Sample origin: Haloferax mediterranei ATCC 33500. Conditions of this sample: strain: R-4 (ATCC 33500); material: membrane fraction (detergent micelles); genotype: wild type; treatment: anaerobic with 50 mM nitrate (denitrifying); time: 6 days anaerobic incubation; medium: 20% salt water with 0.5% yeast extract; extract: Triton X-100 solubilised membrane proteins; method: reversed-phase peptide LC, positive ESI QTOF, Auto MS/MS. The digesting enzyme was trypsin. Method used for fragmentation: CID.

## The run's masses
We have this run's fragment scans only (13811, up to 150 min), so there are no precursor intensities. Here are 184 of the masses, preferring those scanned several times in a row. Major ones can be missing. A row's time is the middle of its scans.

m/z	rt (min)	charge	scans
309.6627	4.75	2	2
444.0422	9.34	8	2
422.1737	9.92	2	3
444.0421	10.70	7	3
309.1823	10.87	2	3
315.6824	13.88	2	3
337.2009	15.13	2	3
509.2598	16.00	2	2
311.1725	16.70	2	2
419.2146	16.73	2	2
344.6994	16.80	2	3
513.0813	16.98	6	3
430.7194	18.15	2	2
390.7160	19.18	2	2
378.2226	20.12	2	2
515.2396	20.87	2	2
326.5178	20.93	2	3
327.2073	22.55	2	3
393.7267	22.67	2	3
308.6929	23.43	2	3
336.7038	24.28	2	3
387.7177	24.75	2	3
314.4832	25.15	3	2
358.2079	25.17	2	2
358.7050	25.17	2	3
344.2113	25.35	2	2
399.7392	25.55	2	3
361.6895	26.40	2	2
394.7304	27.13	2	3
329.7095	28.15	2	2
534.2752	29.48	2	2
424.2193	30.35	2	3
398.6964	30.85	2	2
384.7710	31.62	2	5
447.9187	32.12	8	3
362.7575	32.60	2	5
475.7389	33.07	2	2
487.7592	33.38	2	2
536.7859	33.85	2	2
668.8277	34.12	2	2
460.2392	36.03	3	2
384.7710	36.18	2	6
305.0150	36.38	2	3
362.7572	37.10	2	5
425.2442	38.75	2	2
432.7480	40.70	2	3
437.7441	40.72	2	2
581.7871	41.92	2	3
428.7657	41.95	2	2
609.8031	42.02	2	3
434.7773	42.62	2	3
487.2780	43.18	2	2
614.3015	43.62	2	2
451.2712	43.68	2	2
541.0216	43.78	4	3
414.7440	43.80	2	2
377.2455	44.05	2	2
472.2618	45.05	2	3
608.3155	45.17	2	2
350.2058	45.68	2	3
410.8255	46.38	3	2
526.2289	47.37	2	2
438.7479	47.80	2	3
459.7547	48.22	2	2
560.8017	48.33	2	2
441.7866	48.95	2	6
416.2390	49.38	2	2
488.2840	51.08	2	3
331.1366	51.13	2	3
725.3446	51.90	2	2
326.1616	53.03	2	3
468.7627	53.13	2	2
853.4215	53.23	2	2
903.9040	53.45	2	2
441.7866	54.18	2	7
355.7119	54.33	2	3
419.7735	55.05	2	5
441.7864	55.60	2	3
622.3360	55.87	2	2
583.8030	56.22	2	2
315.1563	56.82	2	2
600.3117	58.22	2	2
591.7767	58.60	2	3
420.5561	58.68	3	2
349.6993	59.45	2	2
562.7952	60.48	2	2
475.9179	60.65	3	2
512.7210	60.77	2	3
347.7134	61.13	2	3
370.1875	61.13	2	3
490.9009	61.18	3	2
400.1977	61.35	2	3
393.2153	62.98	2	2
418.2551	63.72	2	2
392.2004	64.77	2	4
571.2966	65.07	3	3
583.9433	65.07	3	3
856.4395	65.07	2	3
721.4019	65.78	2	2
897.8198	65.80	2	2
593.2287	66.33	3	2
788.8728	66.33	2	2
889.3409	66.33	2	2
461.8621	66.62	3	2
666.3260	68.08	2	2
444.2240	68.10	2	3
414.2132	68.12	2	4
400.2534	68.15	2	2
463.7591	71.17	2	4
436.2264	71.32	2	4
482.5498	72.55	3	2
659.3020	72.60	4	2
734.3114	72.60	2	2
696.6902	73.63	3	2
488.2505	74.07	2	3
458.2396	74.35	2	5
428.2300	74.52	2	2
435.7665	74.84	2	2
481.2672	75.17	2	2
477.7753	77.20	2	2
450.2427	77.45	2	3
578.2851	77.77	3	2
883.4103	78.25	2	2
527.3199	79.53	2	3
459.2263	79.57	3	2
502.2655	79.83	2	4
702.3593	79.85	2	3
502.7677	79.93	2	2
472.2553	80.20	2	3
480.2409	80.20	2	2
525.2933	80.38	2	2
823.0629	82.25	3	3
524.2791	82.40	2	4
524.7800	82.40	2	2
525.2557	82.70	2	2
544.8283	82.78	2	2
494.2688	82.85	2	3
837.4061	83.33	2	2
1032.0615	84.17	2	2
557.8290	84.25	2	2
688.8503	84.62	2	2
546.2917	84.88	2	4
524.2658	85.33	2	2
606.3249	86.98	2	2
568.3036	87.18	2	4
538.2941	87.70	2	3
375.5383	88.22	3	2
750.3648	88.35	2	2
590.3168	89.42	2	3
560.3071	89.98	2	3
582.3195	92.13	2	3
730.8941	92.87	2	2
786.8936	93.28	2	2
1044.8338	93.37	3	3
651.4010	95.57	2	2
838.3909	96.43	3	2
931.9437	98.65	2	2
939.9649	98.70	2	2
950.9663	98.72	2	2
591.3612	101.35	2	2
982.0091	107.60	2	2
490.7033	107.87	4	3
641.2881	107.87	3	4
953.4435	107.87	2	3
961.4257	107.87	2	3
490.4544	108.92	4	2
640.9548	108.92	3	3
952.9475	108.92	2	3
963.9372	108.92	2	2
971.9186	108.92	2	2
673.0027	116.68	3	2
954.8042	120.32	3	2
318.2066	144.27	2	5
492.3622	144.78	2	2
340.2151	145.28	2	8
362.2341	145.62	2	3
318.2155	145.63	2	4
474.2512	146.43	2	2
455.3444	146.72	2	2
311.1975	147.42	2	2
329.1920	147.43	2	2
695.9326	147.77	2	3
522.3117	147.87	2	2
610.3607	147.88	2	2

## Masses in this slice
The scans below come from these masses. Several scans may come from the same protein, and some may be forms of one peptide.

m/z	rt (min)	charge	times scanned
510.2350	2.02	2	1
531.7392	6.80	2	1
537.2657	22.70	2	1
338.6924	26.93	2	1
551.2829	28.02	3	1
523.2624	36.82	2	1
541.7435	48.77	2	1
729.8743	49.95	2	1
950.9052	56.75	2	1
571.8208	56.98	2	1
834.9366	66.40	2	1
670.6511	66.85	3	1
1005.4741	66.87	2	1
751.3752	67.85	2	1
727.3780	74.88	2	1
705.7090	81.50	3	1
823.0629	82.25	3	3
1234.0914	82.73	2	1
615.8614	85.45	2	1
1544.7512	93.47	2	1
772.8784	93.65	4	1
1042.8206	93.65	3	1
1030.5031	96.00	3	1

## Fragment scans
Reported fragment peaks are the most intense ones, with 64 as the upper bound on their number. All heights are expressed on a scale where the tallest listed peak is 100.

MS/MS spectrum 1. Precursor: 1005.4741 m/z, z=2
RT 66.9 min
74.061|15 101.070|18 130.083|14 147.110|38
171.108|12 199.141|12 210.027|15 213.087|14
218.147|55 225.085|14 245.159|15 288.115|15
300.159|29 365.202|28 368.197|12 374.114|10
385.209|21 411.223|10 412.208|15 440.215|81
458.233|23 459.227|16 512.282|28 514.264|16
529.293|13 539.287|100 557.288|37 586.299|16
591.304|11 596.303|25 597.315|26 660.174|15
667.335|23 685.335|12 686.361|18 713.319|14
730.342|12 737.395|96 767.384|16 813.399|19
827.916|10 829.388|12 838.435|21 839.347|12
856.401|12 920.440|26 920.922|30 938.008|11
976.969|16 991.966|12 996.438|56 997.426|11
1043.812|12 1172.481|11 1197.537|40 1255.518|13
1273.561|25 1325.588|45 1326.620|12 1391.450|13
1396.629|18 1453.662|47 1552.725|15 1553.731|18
Assigned peaks: Q immonium = 101.070; y1+ = 147.110; y2+ = 218.147; b3+ = 300.159; b5-H2O+ = 440.215; b5+ = 458.233; y4+ = 512.282; a6+ = 529.293; b6-H2O+ = 539.287; b6+ = 557.288; b7-H2O+ = 596.303; b8-H2O+ = 667.335; y6+ = 737.395; b9+ = 813.399; y7+ = 838.435; y17++ = 920.440; y18++ = 976.969; y10+ = 1197.537; b13+ = 1273.561; y11+ = 1325.588; y12+ = 1396.629; y13+ = 1453.662; y14+ = 1552.725; y14+ isotope = 1553.731
Match: GLEGTVGAQDDETPQFFAK 99%
Protein: PGF-CTERM sorting domain-containing protein (HFX_2459, I3R7D4)

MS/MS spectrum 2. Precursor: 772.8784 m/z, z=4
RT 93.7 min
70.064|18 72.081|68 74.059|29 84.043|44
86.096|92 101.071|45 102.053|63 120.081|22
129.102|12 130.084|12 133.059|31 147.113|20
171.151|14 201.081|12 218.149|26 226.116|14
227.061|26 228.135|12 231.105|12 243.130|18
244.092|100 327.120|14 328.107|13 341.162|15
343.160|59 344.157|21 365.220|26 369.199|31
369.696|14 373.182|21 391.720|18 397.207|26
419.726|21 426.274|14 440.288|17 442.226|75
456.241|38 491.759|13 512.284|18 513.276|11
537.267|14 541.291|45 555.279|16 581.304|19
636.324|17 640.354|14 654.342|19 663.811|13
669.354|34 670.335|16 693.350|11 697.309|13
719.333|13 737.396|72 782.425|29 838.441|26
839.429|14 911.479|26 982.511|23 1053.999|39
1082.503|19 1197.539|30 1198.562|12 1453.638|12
Against scan 1, the neutral mass is about 1078.55 Da heavier. Recurring here: that scan's y1+, y2+, y4+, y6+, y7+, y10+ and y13+.
Assigned peaks: P immonium = 70.064; V immonium = 72.081; y1++ = 74.059; E-H2O immonium = 84.043; L/I immonium = 86.096; Q immonium = 101.071; E immonium = 102.053; F immonium = 120.081; y1-H2O+ = 129.102; y1-NH3+ = 130.084; y1+ = 147.113; y2+ = 218.149; internal-PQ = 226.116; internal-QV = 228.135; b2+ = 244.092; b3+ = 343.160; y3+ = 365.220; y6++ = 369.199; internal-PQF = 373.182; internal-PGLE = 397.207; y7++ = 419.726; internal-VVQI = 440.288; b4+ = 442.226; y4+ = 512.284; b5+ = 541.291; internal-PGLEGT = 555.279; y5+ = 640.354; b6+ = 669.354; y6+ = 737.396; y7+ = 838.441; b8+ = 911.479; b9+ = 982.511; y20++ = 1053.999; y9+ = 1082.503; y10+ = 1197.539; y13+ = 1453.638
Match: DQVVVQIEAPGLEGTVGAQDDETPQFFAK 99%
Protein: PGF-CTERM sorting domain-containing protein (HFX_2459, I3R7D4)

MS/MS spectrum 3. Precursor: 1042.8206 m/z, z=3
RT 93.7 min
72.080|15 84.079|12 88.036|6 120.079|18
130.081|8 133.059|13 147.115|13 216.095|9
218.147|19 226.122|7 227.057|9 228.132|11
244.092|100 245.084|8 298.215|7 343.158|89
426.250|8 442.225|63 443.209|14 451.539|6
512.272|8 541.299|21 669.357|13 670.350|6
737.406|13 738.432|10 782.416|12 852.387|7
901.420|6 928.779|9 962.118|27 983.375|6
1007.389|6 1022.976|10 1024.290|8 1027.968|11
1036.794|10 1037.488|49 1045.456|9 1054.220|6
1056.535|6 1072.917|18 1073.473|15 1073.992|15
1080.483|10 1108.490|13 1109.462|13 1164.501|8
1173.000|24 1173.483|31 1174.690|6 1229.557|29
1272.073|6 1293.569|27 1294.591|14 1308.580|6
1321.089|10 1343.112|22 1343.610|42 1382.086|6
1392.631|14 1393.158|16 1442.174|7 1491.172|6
Assigned peaks: V immonium = 72.080; K-NH3 immonium = 84.079; F immonium = 120.079; y1+ = 147.115; a2+ = 216.095; y2+ = 218.147; internal-QV = 228.132; b2+ = 244.092; b3+ = 343.158; b4+ = 442.225; b5+ = 541.299; b6+ = 669.357; y6+ = 737.406; precursor-H2O+++ = 1036.794; y21++ = 1108.490; y22-NH3++ = 1164.501; y22++ = 1173.000; y23++ = 1229.557; y24++ = 1293.569; y11-NH3+ = 1308.580; y25++ = 1343.112; y25++ isotope = 1343.610; y26++ = 1392.631; y27++ = 1442.174
Match: DQVVVQIEAPGLEGTVGAQDDETPQFFAK with a calcium ion in place of two protons (+37.947 Da) (unlocalised) 40%
Protein: PGF-CTERM sorting domain-containing protein (HFX_2459, I3R7D4), if the peptide is right

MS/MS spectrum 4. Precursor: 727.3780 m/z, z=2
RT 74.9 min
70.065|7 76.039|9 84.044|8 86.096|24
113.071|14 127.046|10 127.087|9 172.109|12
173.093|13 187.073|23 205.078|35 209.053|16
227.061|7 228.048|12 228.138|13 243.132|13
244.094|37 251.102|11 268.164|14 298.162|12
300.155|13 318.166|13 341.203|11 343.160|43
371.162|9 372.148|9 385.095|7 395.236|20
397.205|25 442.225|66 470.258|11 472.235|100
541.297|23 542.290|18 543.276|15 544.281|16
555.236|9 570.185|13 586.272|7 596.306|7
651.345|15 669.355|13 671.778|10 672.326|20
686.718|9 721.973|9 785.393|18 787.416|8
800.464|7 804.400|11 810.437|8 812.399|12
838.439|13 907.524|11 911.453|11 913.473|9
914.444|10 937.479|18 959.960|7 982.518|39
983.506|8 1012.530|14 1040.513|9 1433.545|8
Compared with scan 2, the neutral mass is about 1634.74 Da lighter. Recurring here: that scan's b2+, b3+, b4+, b5+, b6+ and b9+.
Assigned peaks: P immonium = 70.065; y1+ = 76.039; E-H2O immonium = 84.044; L/I immonium = 86.096; y2-H2O+ = 187.073; internal-IE = 243.132; b2+ = 244.094; internal-PGL = 268.164; y3-H2O+ = 300.155; y3+ = 318.166; b3+ = 343.160; internal-PGLE = 397.205; b4+ = 442.225; internal-VQIE = 470.258; y5+ = 472.235; b5+ = 541.297; y6+ = 543.276; b6-H2O+ = 651.345; b6+ = 669.355; y7+ = 672.326; y8+ = 785.393; y9+ = 913.473; b9+ = 982.518; y10+ = 1012.530
Match: DQVVVQIEAPGLEG 99%
Protein: PGF-CTERM sorting domain-containing protein (HFX_2459, I3R7D4)

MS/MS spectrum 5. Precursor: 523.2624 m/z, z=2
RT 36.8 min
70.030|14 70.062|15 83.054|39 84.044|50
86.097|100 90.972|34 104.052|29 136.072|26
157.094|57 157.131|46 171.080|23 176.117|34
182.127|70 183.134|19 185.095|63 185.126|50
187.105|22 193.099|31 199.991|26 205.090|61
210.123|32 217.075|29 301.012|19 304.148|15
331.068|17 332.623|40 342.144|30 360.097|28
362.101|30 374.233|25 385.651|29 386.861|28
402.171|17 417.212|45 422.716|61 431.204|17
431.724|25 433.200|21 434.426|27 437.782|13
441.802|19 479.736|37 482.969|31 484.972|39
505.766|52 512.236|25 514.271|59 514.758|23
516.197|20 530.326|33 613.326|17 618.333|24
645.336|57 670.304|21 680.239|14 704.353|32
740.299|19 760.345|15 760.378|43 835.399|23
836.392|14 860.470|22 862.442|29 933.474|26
Assigned peaks: -
Match: unknown

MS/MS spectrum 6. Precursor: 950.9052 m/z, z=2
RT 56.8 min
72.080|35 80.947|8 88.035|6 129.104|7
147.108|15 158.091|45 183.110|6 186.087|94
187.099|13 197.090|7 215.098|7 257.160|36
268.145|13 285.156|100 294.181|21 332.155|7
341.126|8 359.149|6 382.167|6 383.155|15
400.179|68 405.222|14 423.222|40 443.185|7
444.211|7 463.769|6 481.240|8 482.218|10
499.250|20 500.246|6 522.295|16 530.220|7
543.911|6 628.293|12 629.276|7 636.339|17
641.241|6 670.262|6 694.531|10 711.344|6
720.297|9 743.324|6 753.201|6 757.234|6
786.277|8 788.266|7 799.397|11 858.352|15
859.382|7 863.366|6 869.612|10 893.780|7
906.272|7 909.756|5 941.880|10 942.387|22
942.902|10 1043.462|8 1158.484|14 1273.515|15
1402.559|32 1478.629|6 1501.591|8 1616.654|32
Assigned peaks: V immonium = 72.080; y1-H2O+ = 129.104; a2+ = 158.091; b2+ = 186.087; a3+ = 257.160; b3+ = 285.156; y2+ = 294.181; b4-H2O+ = 382.167; b4-NH3+ = 383.155; b4+ = 400.179; y3+ = 423.222; b5-H2O+ = 481.240; b5-NH3+ = 482.218; b5+ = 499.250; y4+ = 522.295; b6+ = 628.293; y5+ = 636.339; b7+ = 743.324; y6+ = 799.397; b8+ = 858.352; precursor-NH3++ = 942.387; y8+ = 1043.462; y9+ = 1158.484; y10+ = 1273.515; y11+ = 1402.559; y13+ = 1616.654
Match: NAVDVEDDDEYNVEFK 99%
Protein: PGF-CTERM sorting domain-containing protein (HFX_2459, I3R7D4)

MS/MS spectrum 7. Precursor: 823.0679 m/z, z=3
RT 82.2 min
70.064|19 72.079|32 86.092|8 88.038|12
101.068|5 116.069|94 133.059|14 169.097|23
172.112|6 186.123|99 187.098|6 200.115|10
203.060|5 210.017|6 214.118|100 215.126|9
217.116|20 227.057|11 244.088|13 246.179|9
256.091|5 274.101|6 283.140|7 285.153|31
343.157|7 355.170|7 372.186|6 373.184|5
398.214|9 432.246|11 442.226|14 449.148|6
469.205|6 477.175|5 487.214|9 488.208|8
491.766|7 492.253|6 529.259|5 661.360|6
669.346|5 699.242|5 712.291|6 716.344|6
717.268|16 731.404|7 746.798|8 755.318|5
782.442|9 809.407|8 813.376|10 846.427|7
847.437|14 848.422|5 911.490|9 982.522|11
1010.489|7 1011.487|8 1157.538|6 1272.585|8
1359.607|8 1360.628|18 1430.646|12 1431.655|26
Compared with scan 2, the neutral mass is about 621.30 Da lighter. The peaks in common include that scan's b2+, b3+, b4+, b6+, b8+ and b9+.
Assigned peaks: P immonium = 70.064; V immonium = 72.079; a1+ = 88.038; Q immonium = 101.068; y1+ = 116.069; y2+ = 217.116; b2+ = 244.088; b3+ = 343.157; b4+ = 442.226; b6+ = 669.346; b7+ = 782.442; b8+ = 911.490; b9+ = 982.522
Match: DQVVVQIEAPGLEGTVGAQDDETP 90%
Protein: PGF-CTERM sorting domain-containing protein (HFX_2459, I3R7D4)

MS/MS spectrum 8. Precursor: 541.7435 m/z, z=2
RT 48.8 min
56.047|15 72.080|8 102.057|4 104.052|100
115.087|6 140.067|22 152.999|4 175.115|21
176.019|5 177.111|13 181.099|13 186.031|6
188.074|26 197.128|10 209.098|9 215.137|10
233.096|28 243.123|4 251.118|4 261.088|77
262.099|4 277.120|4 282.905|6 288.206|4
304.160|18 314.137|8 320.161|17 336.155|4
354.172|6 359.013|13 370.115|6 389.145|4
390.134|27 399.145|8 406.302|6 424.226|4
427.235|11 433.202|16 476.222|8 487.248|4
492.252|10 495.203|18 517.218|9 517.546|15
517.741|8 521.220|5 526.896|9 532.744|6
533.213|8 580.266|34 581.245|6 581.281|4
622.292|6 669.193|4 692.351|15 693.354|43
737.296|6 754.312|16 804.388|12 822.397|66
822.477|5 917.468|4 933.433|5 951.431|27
Assigned peaks: M immonium = 104.052; y1+ = 175.115; a2+ = 233.096; b2+ = 261.088; y2+ = 304.160; b3+ = 390.134; y3+ = 433.202; y7++ = 476.222; precursor-H2O++ = 532.744; y4+ = 580.266; y5+ = 693.354; y6-H2O+ = 804.388; y6+ = 822.397; y7-H2O+ = 933.433; y7+ = 951.431
Match: MEELFEER 99%
Protein: Uncharacterized protein (HFX_1000, I3R3A8)

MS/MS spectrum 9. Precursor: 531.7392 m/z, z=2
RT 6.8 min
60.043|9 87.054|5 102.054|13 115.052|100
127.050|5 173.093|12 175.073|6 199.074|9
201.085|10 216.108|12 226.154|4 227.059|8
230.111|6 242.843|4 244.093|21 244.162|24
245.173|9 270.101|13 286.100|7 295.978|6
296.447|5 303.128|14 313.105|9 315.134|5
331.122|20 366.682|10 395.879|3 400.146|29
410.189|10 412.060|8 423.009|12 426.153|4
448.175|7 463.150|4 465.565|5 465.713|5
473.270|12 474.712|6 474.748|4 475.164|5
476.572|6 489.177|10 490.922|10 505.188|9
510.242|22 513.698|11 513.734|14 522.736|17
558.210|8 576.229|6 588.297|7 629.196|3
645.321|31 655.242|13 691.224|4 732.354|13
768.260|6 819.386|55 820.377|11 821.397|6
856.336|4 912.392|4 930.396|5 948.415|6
Assigned peaks: S immonium = 60.043; a1+ = 87.054; E immonium = 102.054; b1+ = 115.052; internal-SS = 175.073; y2-H2O+ = 226.154; internal-TQ = 230.111; b2+ = 244.093; y2+ = 244.162; a3+ = 303.128; b3+ = 331.122; y7++ = 366.682; b4-H2O+ = 400.146; y8++ = 410.189; y9-H2O++ = 465.713; y4+ = 473.270; y9++ = 474.712; precursor-H2O++ = 522.736; y5+ = 588.297; y6+ = 645.321; y7+ = 732.354; y8+ = 819.386; y9+ = 948.415
Match: [Carbamyl]-AESSGDTQPK 85%
Protein: PGF-CTERM sorting domain-containing protein (HFX_2459, I3R7D4)

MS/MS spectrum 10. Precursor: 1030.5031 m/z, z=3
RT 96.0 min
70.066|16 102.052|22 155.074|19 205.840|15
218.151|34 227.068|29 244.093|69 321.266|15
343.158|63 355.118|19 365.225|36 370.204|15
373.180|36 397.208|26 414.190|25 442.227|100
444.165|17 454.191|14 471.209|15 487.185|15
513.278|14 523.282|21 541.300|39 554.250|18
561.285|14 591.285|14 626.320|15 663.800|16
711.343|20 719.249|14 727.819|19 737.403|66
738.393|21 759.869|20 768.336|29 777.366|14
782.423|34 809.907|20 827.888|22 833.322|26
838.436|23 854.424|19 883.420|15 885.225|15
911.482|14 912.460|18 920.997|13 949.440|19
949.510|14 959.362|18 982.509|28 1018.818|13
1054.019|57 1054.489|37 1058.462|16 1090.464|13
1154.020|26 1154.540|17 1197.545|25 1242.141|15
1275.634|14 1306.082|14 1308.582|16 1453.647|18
Assigned peaks: P immonium = 70.066; y2+ = 218.151; b2-NH3+ = 227.068; b2+ = 244.093; b3+ = 343.158; y3+ = 365.225; internal-PGLE = 397.208; b4+ = 442.227; b5-H2O+ = 523.282; b5+ = 541.300; y6+ = 737.403; y7+ = 838.436; b8+ = 911.482; b9+ = 982.509; y20++ = 1054.019; y22++ = 1154.020; y10+ = 1197.545; y11-NH3+ = 1308.582; y13+ = 1453.647
Match: DQVVVQIEAPGLEGTVGAQDDETPQFFAK selected as M+1 75% / DQVVVQIEAPGLEGTVGAQ[Deamidated]DDETPQFFAK 5%
A deamidated peptide is hard to tell from a heavier isotope of the unmodified one.
Protein: PGF-CTERM sorting domain-containing protein (HFX_2459, I3R7D4)

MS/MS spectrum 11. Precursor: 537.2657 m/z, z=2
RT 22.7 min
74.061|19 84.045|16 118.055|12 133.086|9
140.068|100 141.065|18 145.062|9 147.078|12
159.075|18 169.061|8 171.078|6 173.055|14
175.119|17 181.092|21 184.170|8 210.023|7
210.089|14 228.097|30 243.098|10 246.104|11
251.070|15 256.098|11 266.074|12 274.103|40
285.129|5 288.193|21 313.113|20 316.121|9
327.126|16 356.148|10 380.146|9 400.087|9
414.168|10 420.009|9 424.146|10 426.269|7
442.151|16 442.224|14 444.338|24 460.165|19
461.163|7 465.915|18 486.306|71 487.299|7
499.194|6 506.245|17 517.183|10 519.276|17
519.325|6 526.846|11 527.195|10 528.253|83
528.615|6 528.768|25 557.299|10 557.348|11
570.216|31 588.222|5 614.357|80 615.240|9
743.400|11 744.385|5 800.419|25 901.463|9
Assigned peaks: T immonium = 74.061; E-H2O immonium = 84.045; internal-GT-H2O = 141.065; a2+ = 145.062; internal-GT = 159.075; b2+ = 173.055; y1+ = 175.119; a3+ = 246.104; b3+ = 274.103; b4-H2O+ = 313.113; b5-H2O+ = 442.151; b5+ = 460.165; y4+ = 486.306; b6+ = 517.183; precursor-H2O++ = 528.253; y5+ = 557.348; b7-H2O+ = 570.216; b7+ = 588.222; y6+ = 614.357; y7+ = 743.400; y8+ = 800.419; y9+ = 901.463
Match: DGTGEGAPTIR 99%
Protein: Lipoprotein (HFX_5265, I3RA37)

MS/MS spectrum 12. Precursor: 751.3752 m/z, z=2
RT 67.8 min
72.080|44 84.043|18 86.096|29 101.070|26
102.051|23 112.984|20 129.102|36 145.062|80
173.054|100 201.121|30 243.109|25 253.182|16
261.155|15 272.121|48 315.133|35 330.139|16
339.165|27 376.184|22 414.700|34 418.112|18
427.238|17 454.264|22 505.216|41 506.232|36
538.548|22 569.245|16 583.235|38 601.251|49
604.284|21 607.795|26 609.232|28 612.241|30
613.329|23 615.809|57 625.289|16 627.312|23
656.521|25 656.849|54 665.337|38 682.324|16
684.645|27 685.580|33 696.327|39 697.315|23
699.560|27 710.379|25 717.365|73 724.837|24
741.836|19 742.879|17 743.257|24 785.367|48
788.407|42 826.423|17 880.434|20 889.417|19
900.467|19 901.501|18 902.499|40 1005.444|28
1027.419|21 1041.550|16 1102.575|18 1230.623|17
Assigned peaks: V immonium = 72.080; E-H2O immonium = 84.043; L/I immonium = 86.096; Q immonium = 101.070; y1-H2O+ = 129.102; a1+ = 145.062; b1+ = 173.054; internal-SL = 201.121; internal-QN = 243.109; y2+ = 261.155; b2+ = 272.121; internal-QNS = 330.139; y3+ = 376.184; y4+ = 505.216; b5-H2O+ = 583.235; b5+ = 601.251; y5+ = 604.284; y11++ = 615.809; y12-NH3++ = 656.849; y12++ = 665.337; b6-H2O+ = 696.327; b6-NH3+ = 697.315; y6+ = 717.365; precursor-NH3++ = 742.879; b7+ = 785.367; y7+ = 788.407; b8-H2O+ = 880.434; y8+ = 901.501; y10+ = 1102.575; y11+ = 1230.623
Match: [Carbamyl]-EVQNSLALVEDNK 90%
Protein: PGF-CTERM sorting domain-containing protein (HFX_2459, I3R7D4)

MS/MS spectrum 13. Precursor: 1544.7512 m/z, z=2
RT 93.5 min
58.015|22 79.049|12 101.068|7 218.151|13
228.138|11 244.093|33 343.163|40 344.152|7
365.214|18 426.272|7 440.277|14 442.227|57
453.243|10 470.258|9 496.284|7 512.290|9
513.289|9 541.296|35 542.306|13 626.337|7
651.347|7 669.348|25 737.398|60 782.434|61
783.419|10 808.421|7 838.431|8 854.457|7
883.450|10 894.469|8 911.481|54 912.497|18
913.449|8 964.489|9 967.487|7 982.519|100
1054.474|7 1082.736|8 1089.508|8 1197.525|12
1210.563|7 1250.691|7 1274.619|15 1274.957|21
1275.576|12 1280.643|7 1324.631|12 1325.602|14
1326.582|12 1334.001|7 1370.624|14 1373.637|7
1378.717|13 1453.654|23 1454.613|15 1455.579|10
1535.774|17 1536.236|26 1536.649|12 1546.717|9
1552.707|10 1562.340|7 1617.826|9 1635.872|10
Same neutral mass as scan 2, at another charge and at about the same time. Recurring here: scan 2's b9+, y2+, y3+, y4+, y6+, y7+, y10+ and y13+.
Assigned peaks: y2+ = 218.151; b2+ = 244.093; b3+ = 343.163; y3+ = 365.214; internal-QVVV = 426.272; b4+ = 442.227; internal-VQIE = 470.258; y4+ = 512.290; b5+ = 541.296; b6-H2O+ = 651.347; b6+ = 669.348; y6+ = 737.398; b7+ = 782.434; y7+ = 838.431; b8-NH3+ = 894.469; b8+ = 911.481; y8+ = 967.487; b9+ = 982.519; y21++ = 1089.508; y10+ = 1197.525; y23++ = 1210.563; y24++ = 1274.619; y11+ = 1325.602; b13+ = 1378.717; y13+ = 1453.654; precursor-H2O++ = 1535.774; precursor-NH3++ = 1536.236; y14+ = 1552.707; b16-H2O+ = 1617.826; b16+ = 1635.872
Match: DQVVVQIEAPGLEGTVGAQDDETPQFFAK 99%
Protein: PGF-CTERM sorting domain-containing protein (HFX_2459, I3R7D4)

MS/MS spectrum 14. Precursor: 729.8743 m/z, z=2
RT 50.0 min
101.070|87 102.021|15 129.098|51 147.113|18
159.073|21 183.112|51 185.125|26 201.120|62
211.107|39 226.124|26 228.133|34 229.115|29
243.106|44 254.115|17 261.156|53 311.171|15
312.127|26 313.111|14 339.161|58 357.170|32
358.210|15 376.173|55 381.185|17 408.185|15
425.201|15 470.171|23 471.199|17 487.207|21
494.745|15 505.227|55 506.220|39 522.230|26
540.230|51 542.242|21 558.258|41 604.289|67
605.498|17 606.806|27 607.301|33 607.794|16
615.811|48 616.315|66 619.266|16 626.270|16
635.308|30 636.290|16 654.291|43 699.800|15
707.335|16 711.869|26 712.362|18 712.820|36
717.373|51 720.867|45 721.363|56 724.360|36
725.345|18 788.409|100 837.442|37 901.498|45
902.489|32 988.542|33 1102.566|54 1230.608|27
Relative to scan 12, the neutral mass is about 43.00 Da lighter. Shared peaks include that scan's y4+, y5+, y6+, y7+, y8+, y10+, y11+ and y11++. Moved by the same mass: scan 12's b2+ to 229.115, b5+ to 558.258.
Assigned peaks: Q immonium = 101.070; y1+ = 147.113; a2+ = 201.120; b2-H2O+ = 211.107; internal-VQ = 228.133; b2+ = 229.115; internal-QN = 243.106; y2+ = 261.156; b3-H2O+ = 339.161; b3+ = 357.170; y3+ = 376.173; y4-H2O+ = 487.207; y4+ = 505.227; b5-H2O+ = 540.230; b5+ = 558.258; y5+ = 604.289; y11-H2O++ = 606.806; y11-NH3++ = 607.301; y11++ = 615.811; y11++ isotope = 616.315; y6+ = 717.373; precursor-H2O++ = 720.867; precursor-NH3++ = 721.363; b7-H2O+ = 724.360; b7-NH3+ = 725.345; y7+ = 788.409; b8-H2O+ = 837.442; y8+ = 901.498; y9+ = 988.542; y10+ = 1102.566; y11+ = 1230.608
Match: EVQNSLALVEDNK 99%
Protein: PGF-CTERM sorting domain-containing protein (HFX_2459, I3R7D4)

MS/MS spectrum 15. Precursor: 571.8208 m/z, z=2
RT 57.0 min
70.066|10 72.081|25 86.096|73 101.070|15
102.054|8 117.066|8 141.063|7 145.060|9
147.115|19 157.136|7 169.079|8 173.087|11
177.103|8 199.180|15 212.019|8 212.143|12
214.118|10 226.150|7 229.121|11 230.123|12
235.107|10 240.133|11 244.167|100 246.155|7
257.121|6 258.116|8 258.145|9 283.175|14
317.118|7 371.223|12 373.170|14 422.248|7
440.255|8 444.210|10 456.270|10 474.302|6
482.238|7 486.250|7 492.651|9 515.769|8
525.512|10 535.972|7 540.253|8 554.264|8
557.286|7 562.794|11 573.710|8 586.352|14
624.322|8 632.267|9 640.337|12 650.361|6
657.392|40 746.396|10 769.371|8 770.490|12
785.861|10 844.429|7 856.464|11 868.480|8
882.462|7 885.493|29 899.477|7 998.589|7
Assigned peaks: P immonium = 70.066; L/I immonium = 86.096; Q immonium = 101.070; a2+ = 117.066; b2+ = 145.060; y1+ = 147.115; b3-H2O+ = 240.133; y2+ = 244.167; b3+ = 258.145; b4+ = 373.170; b5+ = 486.250; b6+ = 557.286; y5+ = 586.352; y6+ = 657.392; b8-NH3+ = 769.371; y7+ = 770.490; y8-NH3+ = 868.480; b9-NH3+ = 882.462; y8+ = 885.493; b9+ = 899.477; y9+ = 998.589
Match: GSIDIAQTIPK 99%
Protein: Twin-arginine translocation signal domain-containing protein (E6P09_18190, A0A4P8P8J8)

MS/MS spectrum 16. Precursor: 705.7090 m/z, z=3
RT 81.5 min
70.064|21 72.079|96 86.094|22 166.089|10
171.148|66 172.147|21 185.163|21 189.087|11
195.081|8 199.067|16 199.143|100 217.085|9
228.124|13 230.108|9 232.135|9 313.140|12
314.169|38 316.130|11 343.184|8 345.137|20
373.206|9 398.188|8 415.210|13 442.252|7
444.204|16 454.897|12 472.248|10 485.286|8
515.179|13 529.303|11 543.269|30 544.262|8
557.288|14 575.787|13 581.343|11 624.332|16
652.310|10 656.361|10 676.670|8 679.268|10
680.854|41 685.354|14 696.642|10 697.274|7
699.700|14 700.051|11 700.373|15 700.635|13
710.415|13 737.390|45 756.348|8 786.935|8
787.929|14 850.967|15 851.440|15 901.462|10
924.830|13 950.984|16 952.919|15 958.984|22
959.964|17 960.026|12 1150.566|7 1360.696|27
Assigned peaks: P immonium = 70.064; V immonium = 72.079; L/I immonium = 86.094; a2+ = 171.148; b2+ = 199.143; b3+ = 314.169; internal-DTGA = 345.137; b5+ = 472.248; b6+ = 543.269; y9++ = 575.787; y5+ = 581.343; b7-H2O+ = 624.332; y11++ = 680.854; precursor-H2O+++ = 699.700; precursor-NH3+++ = 700.051; y12++ = 737.390; y13++ = 786.935; y15++ = 850.967; y17++ = 958.984; y9+ = 1150.566; y11+ = 1360.696
Match: VVDTGAVIPLYYNEHVLGR 99%
Protein: Twin-arginine translocation signal domain-containing protein (E6P09_18190, A0A4P8P8J8)

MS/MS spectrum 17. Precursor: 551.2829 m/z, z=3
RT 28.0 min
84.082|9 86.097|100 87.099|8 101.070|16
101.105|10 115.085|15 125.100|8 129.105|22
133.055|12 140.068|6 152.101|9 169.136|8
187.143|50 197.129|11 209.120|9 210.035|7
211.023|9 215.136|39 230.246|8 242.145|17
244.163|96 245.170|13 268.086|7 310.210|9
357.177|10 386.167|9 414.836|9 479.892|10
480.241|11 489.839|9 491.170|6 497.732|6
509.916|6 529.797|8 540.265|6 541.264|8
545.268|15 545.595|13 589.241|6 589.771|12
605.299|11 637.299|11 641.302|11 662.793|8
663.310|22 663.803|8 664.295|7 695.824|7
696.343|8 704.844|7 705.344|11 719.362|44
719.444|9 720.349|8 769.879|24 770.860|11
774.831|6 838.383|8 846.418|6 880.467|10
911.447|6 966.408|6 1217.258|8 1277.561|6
Assigned peaks: K-NH3 immonium = 84.082; L/I immonium = 86.097; L/I immonium isotope = 87.099; Q immonium = 101.070; a2+ = 187.143; b2-H2O+ = 197.129; b2+ = 215.136; y2+ = 244.163; b3-H2O+ = 310.210; internal-IN[Deamidated]Q = 357.177; y10++ = 541.264; y11++ = 605.299; internal-PGPNRD = 637.299; b6-NH3+ = 641.302; b13-NH3++ = 696.343; b13++ = 704.844; b13++ isotope = 705.344; y13++ = 719.362; y14++ = 769.879; y8+ = 880.467
Match: LTIN[Deamidated]QSNPGPNRDPK 65%
Protein: PGF-CTERM sorting domain-containing protein (HFX_2459, I3R7D4), if the peptide is right

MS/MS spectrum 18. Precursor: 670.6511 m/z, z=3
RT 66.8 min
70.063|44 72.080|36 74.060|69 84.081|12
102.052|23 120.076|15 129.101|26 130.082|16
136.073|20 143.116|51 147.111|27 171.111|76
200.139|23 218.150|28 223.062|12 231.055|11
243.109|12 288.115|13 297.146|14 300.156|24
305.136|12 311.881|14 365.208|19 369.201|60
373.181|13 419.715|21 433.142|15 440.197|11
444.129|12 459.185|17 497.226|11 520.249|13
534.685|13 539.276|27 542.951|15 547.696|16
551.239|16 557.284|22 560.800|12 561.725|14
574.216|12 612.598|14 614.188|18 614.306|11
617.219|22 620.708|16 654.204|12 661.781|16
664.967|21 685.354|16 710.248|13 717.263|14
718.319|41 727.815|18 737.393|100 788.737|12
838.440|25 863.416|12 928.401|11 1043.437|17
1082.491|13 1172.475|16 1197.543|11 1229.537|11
The same neutral mass as scan 1, in a different charge state and at about the same time. Recurring here: that scan's b3+, b6+, y1+, y2+, y6+, y7+ and y10+.
Assigned peaks: P immonium = 70.063; V immonium = 72.080; y1++ = 74.060; K-NH3 immonium = 84.081; y1-H2O+ = 129.101; a2+ = 143.116; y1+ = 147.111; b2+ = 171.111; y2-H2O+ = 200.139; y2+ = 218.150; b3+ = 300.156; y6++ = 369.201; internal-PQFF = 520.249; b6-H2O+ = 539.276; b6+ = 557.284; b7+ = 614.306; precursor-NH3+++ = 664.967; b8+ = 685.354; y13-H2O++ = 718.319; y6+ = 737.393; y7+ = 838.440; y9+ = 1082.491; y10+ = 1197.543
Match: GLEGTVGAQDDETPQFFAK 99%
Protein: PGF-CTERM sorting domain-containing protein (HFX_2459, I3R7D4)

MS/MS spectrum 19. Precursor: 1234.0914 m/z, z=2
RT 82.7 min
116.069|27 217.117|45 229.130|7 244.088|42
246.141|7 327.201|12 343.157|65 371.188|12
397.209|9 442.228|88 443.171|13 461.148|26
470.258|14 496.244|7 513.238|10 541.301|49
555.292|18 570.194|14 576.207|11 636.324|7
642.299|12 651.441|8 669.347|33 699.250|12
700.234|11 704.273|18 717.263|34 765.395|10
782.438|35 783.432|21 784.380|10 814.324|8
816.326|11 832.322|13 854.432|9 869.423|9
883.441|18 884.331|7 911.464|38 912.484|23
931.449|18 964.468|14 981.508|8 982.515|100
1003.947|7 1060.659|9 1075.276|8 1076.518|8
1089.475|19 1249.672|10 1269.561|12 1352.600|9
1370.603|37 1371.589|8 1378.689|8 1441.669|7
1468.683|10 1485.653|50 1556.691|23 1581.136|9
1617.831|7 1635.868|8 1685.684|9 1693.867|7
The same neutral mass as scan 7, in a different charge state and at about the same time. Shared peaks include scan 7's b2+, b3+, b4+, b6+, b7+, b9+, y1+ and y2+.
Assigned peaks: y1+ = 116.069; y2+ = 217.117; b2+ = 244.088; internal-QVV = 327.201; b3+ = 343.157; internal-QIE = 371.188; internal-PGLE = 397.209; b4+ = 442.228; y4-H2O+ = 443.171; internal-DDET = 461.148; internal-VQIE = 470.258; b5+ = 541.301; y5+ = 576.207; b6+ = 669.347; y6+ = 704.273; b7-NH3+ = 765.395; b7+ = 782.438; y8-H2O+ = 814.324; y8+ = 832.322; b8+ = 911.464; b9+ = 982.515; y11+ = 1089.475; b12+ = 1249.672; y14-H2O+ = 1370.603; y14-NH3+ = 1371.589; b13+ = 1378.689; y15+ = 1485.653; y16+ = 1556.691; b16-H2O+ = 1617.831; b16+ = 1635.868
Match: DQVVVQIEAPGLEGTVGAQDDETP 99%
Protein: PGF-CTERM sorting domain-containing protein (HFX_2459, I3R7D4)

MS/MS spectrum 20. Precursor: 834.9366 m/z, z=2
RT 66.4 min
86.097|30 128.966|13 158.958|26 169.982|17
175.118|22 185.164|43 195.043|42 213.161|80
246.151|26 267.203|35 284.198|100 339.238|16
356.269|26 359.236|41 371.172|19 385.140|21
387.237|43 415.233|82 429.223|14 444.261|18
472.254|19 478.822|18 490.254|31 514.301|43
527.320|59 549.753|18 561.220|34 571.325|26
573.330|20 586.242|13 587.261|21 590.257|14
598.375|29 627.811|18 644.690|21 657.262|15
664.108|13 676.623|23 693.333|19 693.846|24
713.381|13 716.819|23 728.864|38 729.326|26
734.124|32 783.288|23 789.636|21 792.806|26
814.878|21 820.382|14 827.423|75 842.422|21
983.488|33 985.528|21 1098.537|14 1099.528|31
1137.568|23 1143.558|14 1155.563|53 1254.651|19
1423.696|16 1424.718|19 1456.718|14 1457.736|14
Assigned peaks: L/I immonium = 86.097; y1+ = 175.118; a2+ = 185.164; b2+ = 213.161; y2+ = 246.151; b3+ = 284.198; y3+ = 359.236; a4+ = 387.237; b4+ = 415.233; b5+ = 514.301; y5+ = 527.320; b6+ = 571.325; y6+ = 598.375; y13++ = 627.811; y14++ = 693.333; y7+ = 713.381; y15++ = 728.864; y8+ = 827.423; b9+ = 842.422; y11+ = 1098.537; y12-H2O+ = 1137.568; y12+ = 1155.563; y13+ = 1254.651; b15+ = 1423.696; y15+ = 1456.718
Match: LVAMVGDGVNDAPALAR 99%
Protein: ATPase P (zntA, I3RA04)

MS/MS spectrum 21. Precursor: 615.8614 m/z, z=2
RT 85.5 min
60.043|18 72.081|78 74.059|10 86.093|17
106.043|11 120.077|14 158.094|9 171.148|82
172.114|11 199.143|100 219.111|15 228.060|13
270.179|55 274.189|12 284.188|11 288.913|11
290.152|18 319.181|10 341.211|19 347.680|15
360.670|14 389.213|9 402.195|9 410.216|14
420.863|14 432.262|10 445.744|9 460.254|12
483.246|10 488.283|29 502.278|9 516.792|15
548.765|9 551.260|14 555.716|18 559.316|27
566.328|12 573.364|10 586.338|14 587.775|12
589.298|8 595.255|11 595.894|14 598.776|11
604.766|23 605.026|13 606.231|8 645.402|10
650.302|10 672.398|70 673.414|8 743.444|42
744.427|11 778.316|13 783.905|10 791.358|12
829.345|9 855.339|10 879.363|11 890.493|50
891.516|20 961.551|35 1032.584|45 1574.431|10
Assigned peaks: V immonium = 72.081; L/I immonium = 86.093; F immonium = 120.077; y1-NH3+ = 158.094; a2+ = 171.148; b2+ = 199.143; internal-AF = 219.111; b3+ = 270.179; y2+ = 274.189; b4+ = 341.211; internal-VAAF = 389.213; b5+ = 488.283; y10++ = 516.792; b6+ = 559.316; y11++ = 566.328; b7+ = 672.398; b8+ = 743.444; y8+ = 890.493; y9+ = 961.551; y10+ = 1032.584
Match: VVAAFALADVVR 99%
Protein: ATPase P (zntA, I3RA04)

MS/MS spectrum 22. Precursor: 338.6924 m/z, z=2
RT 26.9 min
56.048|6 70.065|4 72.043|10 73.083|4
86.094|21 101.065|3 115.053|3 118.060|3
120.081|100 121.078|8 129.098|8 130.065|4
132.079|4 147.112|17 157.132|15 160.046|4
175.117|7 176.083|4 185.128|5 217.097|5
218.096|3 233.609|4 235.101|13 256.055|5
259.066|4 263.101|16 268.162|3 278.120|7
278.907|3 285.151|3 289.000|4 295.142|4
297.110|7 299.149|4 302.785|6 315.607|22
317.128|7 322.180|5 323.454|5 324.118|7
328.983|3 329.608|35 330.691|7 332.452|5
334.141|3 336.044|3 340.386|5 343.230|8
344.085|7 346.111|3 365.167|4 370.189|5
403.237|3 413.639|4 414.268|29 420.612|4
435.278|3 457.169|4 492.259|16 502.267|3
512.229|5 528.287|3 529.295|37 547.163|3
Assigned peaks: -
Match: none found

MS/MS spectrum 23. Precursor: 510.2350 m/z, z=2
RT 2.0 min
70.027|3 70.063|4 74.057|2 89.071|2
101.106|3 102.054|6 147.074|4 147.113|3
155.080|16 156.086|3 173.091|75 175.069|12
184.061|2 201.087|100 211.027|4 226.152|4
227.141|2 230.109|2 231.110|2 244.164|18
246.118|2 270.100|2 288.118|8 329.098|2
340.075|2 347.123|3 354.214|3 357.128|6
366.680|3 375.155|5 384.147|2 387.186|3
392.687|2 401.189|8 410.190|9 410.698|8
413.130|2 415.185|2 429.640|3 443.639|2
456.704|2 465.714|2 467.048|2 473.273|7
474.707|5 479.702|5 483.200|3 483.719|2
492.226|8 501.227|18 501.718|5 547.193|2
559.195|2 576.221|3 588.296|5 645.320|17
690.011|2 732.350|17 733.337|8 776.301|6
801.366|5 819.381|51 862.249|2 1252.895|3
Against scan 9, the neutral mass is about 43.01 Da lighter. Recurring here: that scan's y2+, y4+, y5+, y6+, y7+, y7++, y8+ and y8++. Shifted by that mass: scan 9's b2+ to 201.087, b3+ to 288.118.
Assigned peaks: P immonium = 70.063; K immonium = 101.106; E immonium = 102.054; internal-SS-CO = 147.074; y1+ = 147.113; a2+ = 173.091; internal-SS = 175.069; b2+ = 201.087; y2-H2O+ = 226.152; y2-NH3+ = 227.141; y2+ = 244.164; b3+ = 288.118; y3-H2O+ = 354.214; y7++ = 366.680; b4+ = 375.155; y8-H2O++ = 401.189; y8++ = 410.190; y9-H2O++ = 465.714; y4+ = 473.273; precursor-H2O++ = 501.227; precursor-NH3++ = 501.718; b6+ = 547.193; y5+ = 588.296; y6+ = 645.320; y7+ = 732.350; b8+ = 776.301; y8-H2O+ = 801.366; y8+ = 819.381
Match: AESSGDTQPK 99%
Protein: PGF-CTERM sorting domain-containing protein (HFX_2459, I3R7D4)

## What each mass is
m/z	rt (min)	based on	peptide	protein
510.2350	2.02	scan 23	AESSGDTQPK	PGF-CTERM sorting domain-containing protein (I3R7D4)
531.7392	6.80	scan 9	[Carbamyl]-AESSGDTQPK	PGF-CTERM sorting domain-containing protein (I3R7D4)
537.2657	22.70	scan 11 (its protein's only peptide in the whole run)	DGTGEGAPTIR	Lipoprotein (I3RA37) (rests on one peptide)
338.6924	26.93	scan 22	unknown	-
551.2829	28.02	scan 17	LTIN[Deamidated]QSNPGPNRDPK (uncertain)	PGF-CTERM sorting domain-containing protein (I3R7D4), if the peptide is right
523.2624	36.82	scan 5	unknown	-
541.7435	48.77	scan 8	MEELFEER	Uncharacterized protein (I3R3A8)
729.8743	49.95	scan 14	EVQNSLALVEDNK	PGF-CTERM sorting domain-containing protein (I3R7D4)
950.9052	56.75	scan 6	NAVDVEDDDEYNVEFK	PGF-CTERM sorting domain-containing protein (I3R7D4)
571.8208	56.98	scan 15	GSIDIAQTIPK	Twin-arginine translocation signal domain-containing protein (A0A4P8P8J8)
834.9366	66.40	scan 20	LVAMVGDGVNDAPALAR	zntA
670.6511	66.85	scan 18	GLEGTVGAQDDETPQFFAK	PGF-CTERM sorting domain-containing protein (I3R7D4)
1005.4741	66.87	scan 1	GLEGTVGAQDDETPQFFAK	PGF-CTERM sorting domain-containing protein (I3R7D4)
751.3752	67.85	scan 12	[Carbamyl]-EVQNSLALVEDNK	PGF-CTERM sorting domain-containing protein (I3R7D4)
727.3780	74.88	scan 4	DQVVVQIEAPGLEG	PGF-CTERM sorting domain-containing protein (I3R7D4)
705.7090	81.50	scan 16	VVDTGAVIPLYYNEHVLGR	Twin-arginine translocation signal domain-containing protein (A0A4P8P8J8)
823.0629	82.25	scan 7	DQVVVQIEAPGLEGTVGAQDDETP	PGF-CTERM sorting domain-containing protein (I3R7D4)
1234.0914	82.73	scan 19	DQVVVQIEAPGLEGTVGAQDDETP	PGF-CTERM sorting domain-containing protein (I3R7D4)
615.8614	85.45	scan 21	VVAAFALADVVR	zntA
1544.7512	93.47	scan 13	DQVVVQIEAPGLEGTVGAQDDETPQFFAK	PGF-CTERM sorting domain-containing protein (I3R7D4)
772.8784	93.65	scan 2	DQVVVQIEAPGLEGTVGAQDDETPQFFAK	PGF-CTERM sorting domain-containing protein (I3R7D4)
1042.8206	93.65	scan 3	DQVVVQIEAPGLEGTVGAQDDETPQFFAK with a calcium ion in place of two protons (+37.947 Da); the site is not settled (only a guess)	PGF-CTERM sorting domain-containing protein (I3R7D4), if the peptide is right
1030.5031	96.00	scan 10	DQVVVQIEAPGLEGTVGAQDDETPQFFAK selected as M+1 (uncertain)	PGF-CTERM sorting domain-containing protein (I3R7D4)

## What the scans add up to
- Scans 1, 2, 4, 6, 7, 9, 10, 12, 13, 14, 18, 19 and 23: 7 peptides of PGF-CTERM sorting domain-containing protein (HFX_2459, I3R7D4). These scans cover residues 592-620, 692-707, 713-725 and 774-783 of its 904 residues. Scans 3 and 17 may belong here too.
- Scans 15 and 16: 2 peptides of Twin-arginine translocation signal domain-containing protein (E6P09_18190, A0A4P8P8J8). These scans cover residues 231-241 and 467-485 of its 510 residues.
- Scans 20 and 21: 2 peptides of ATPase P (zntA, I3RA04). These scans cover residues 586-597 and 659-675 of its 778 residues.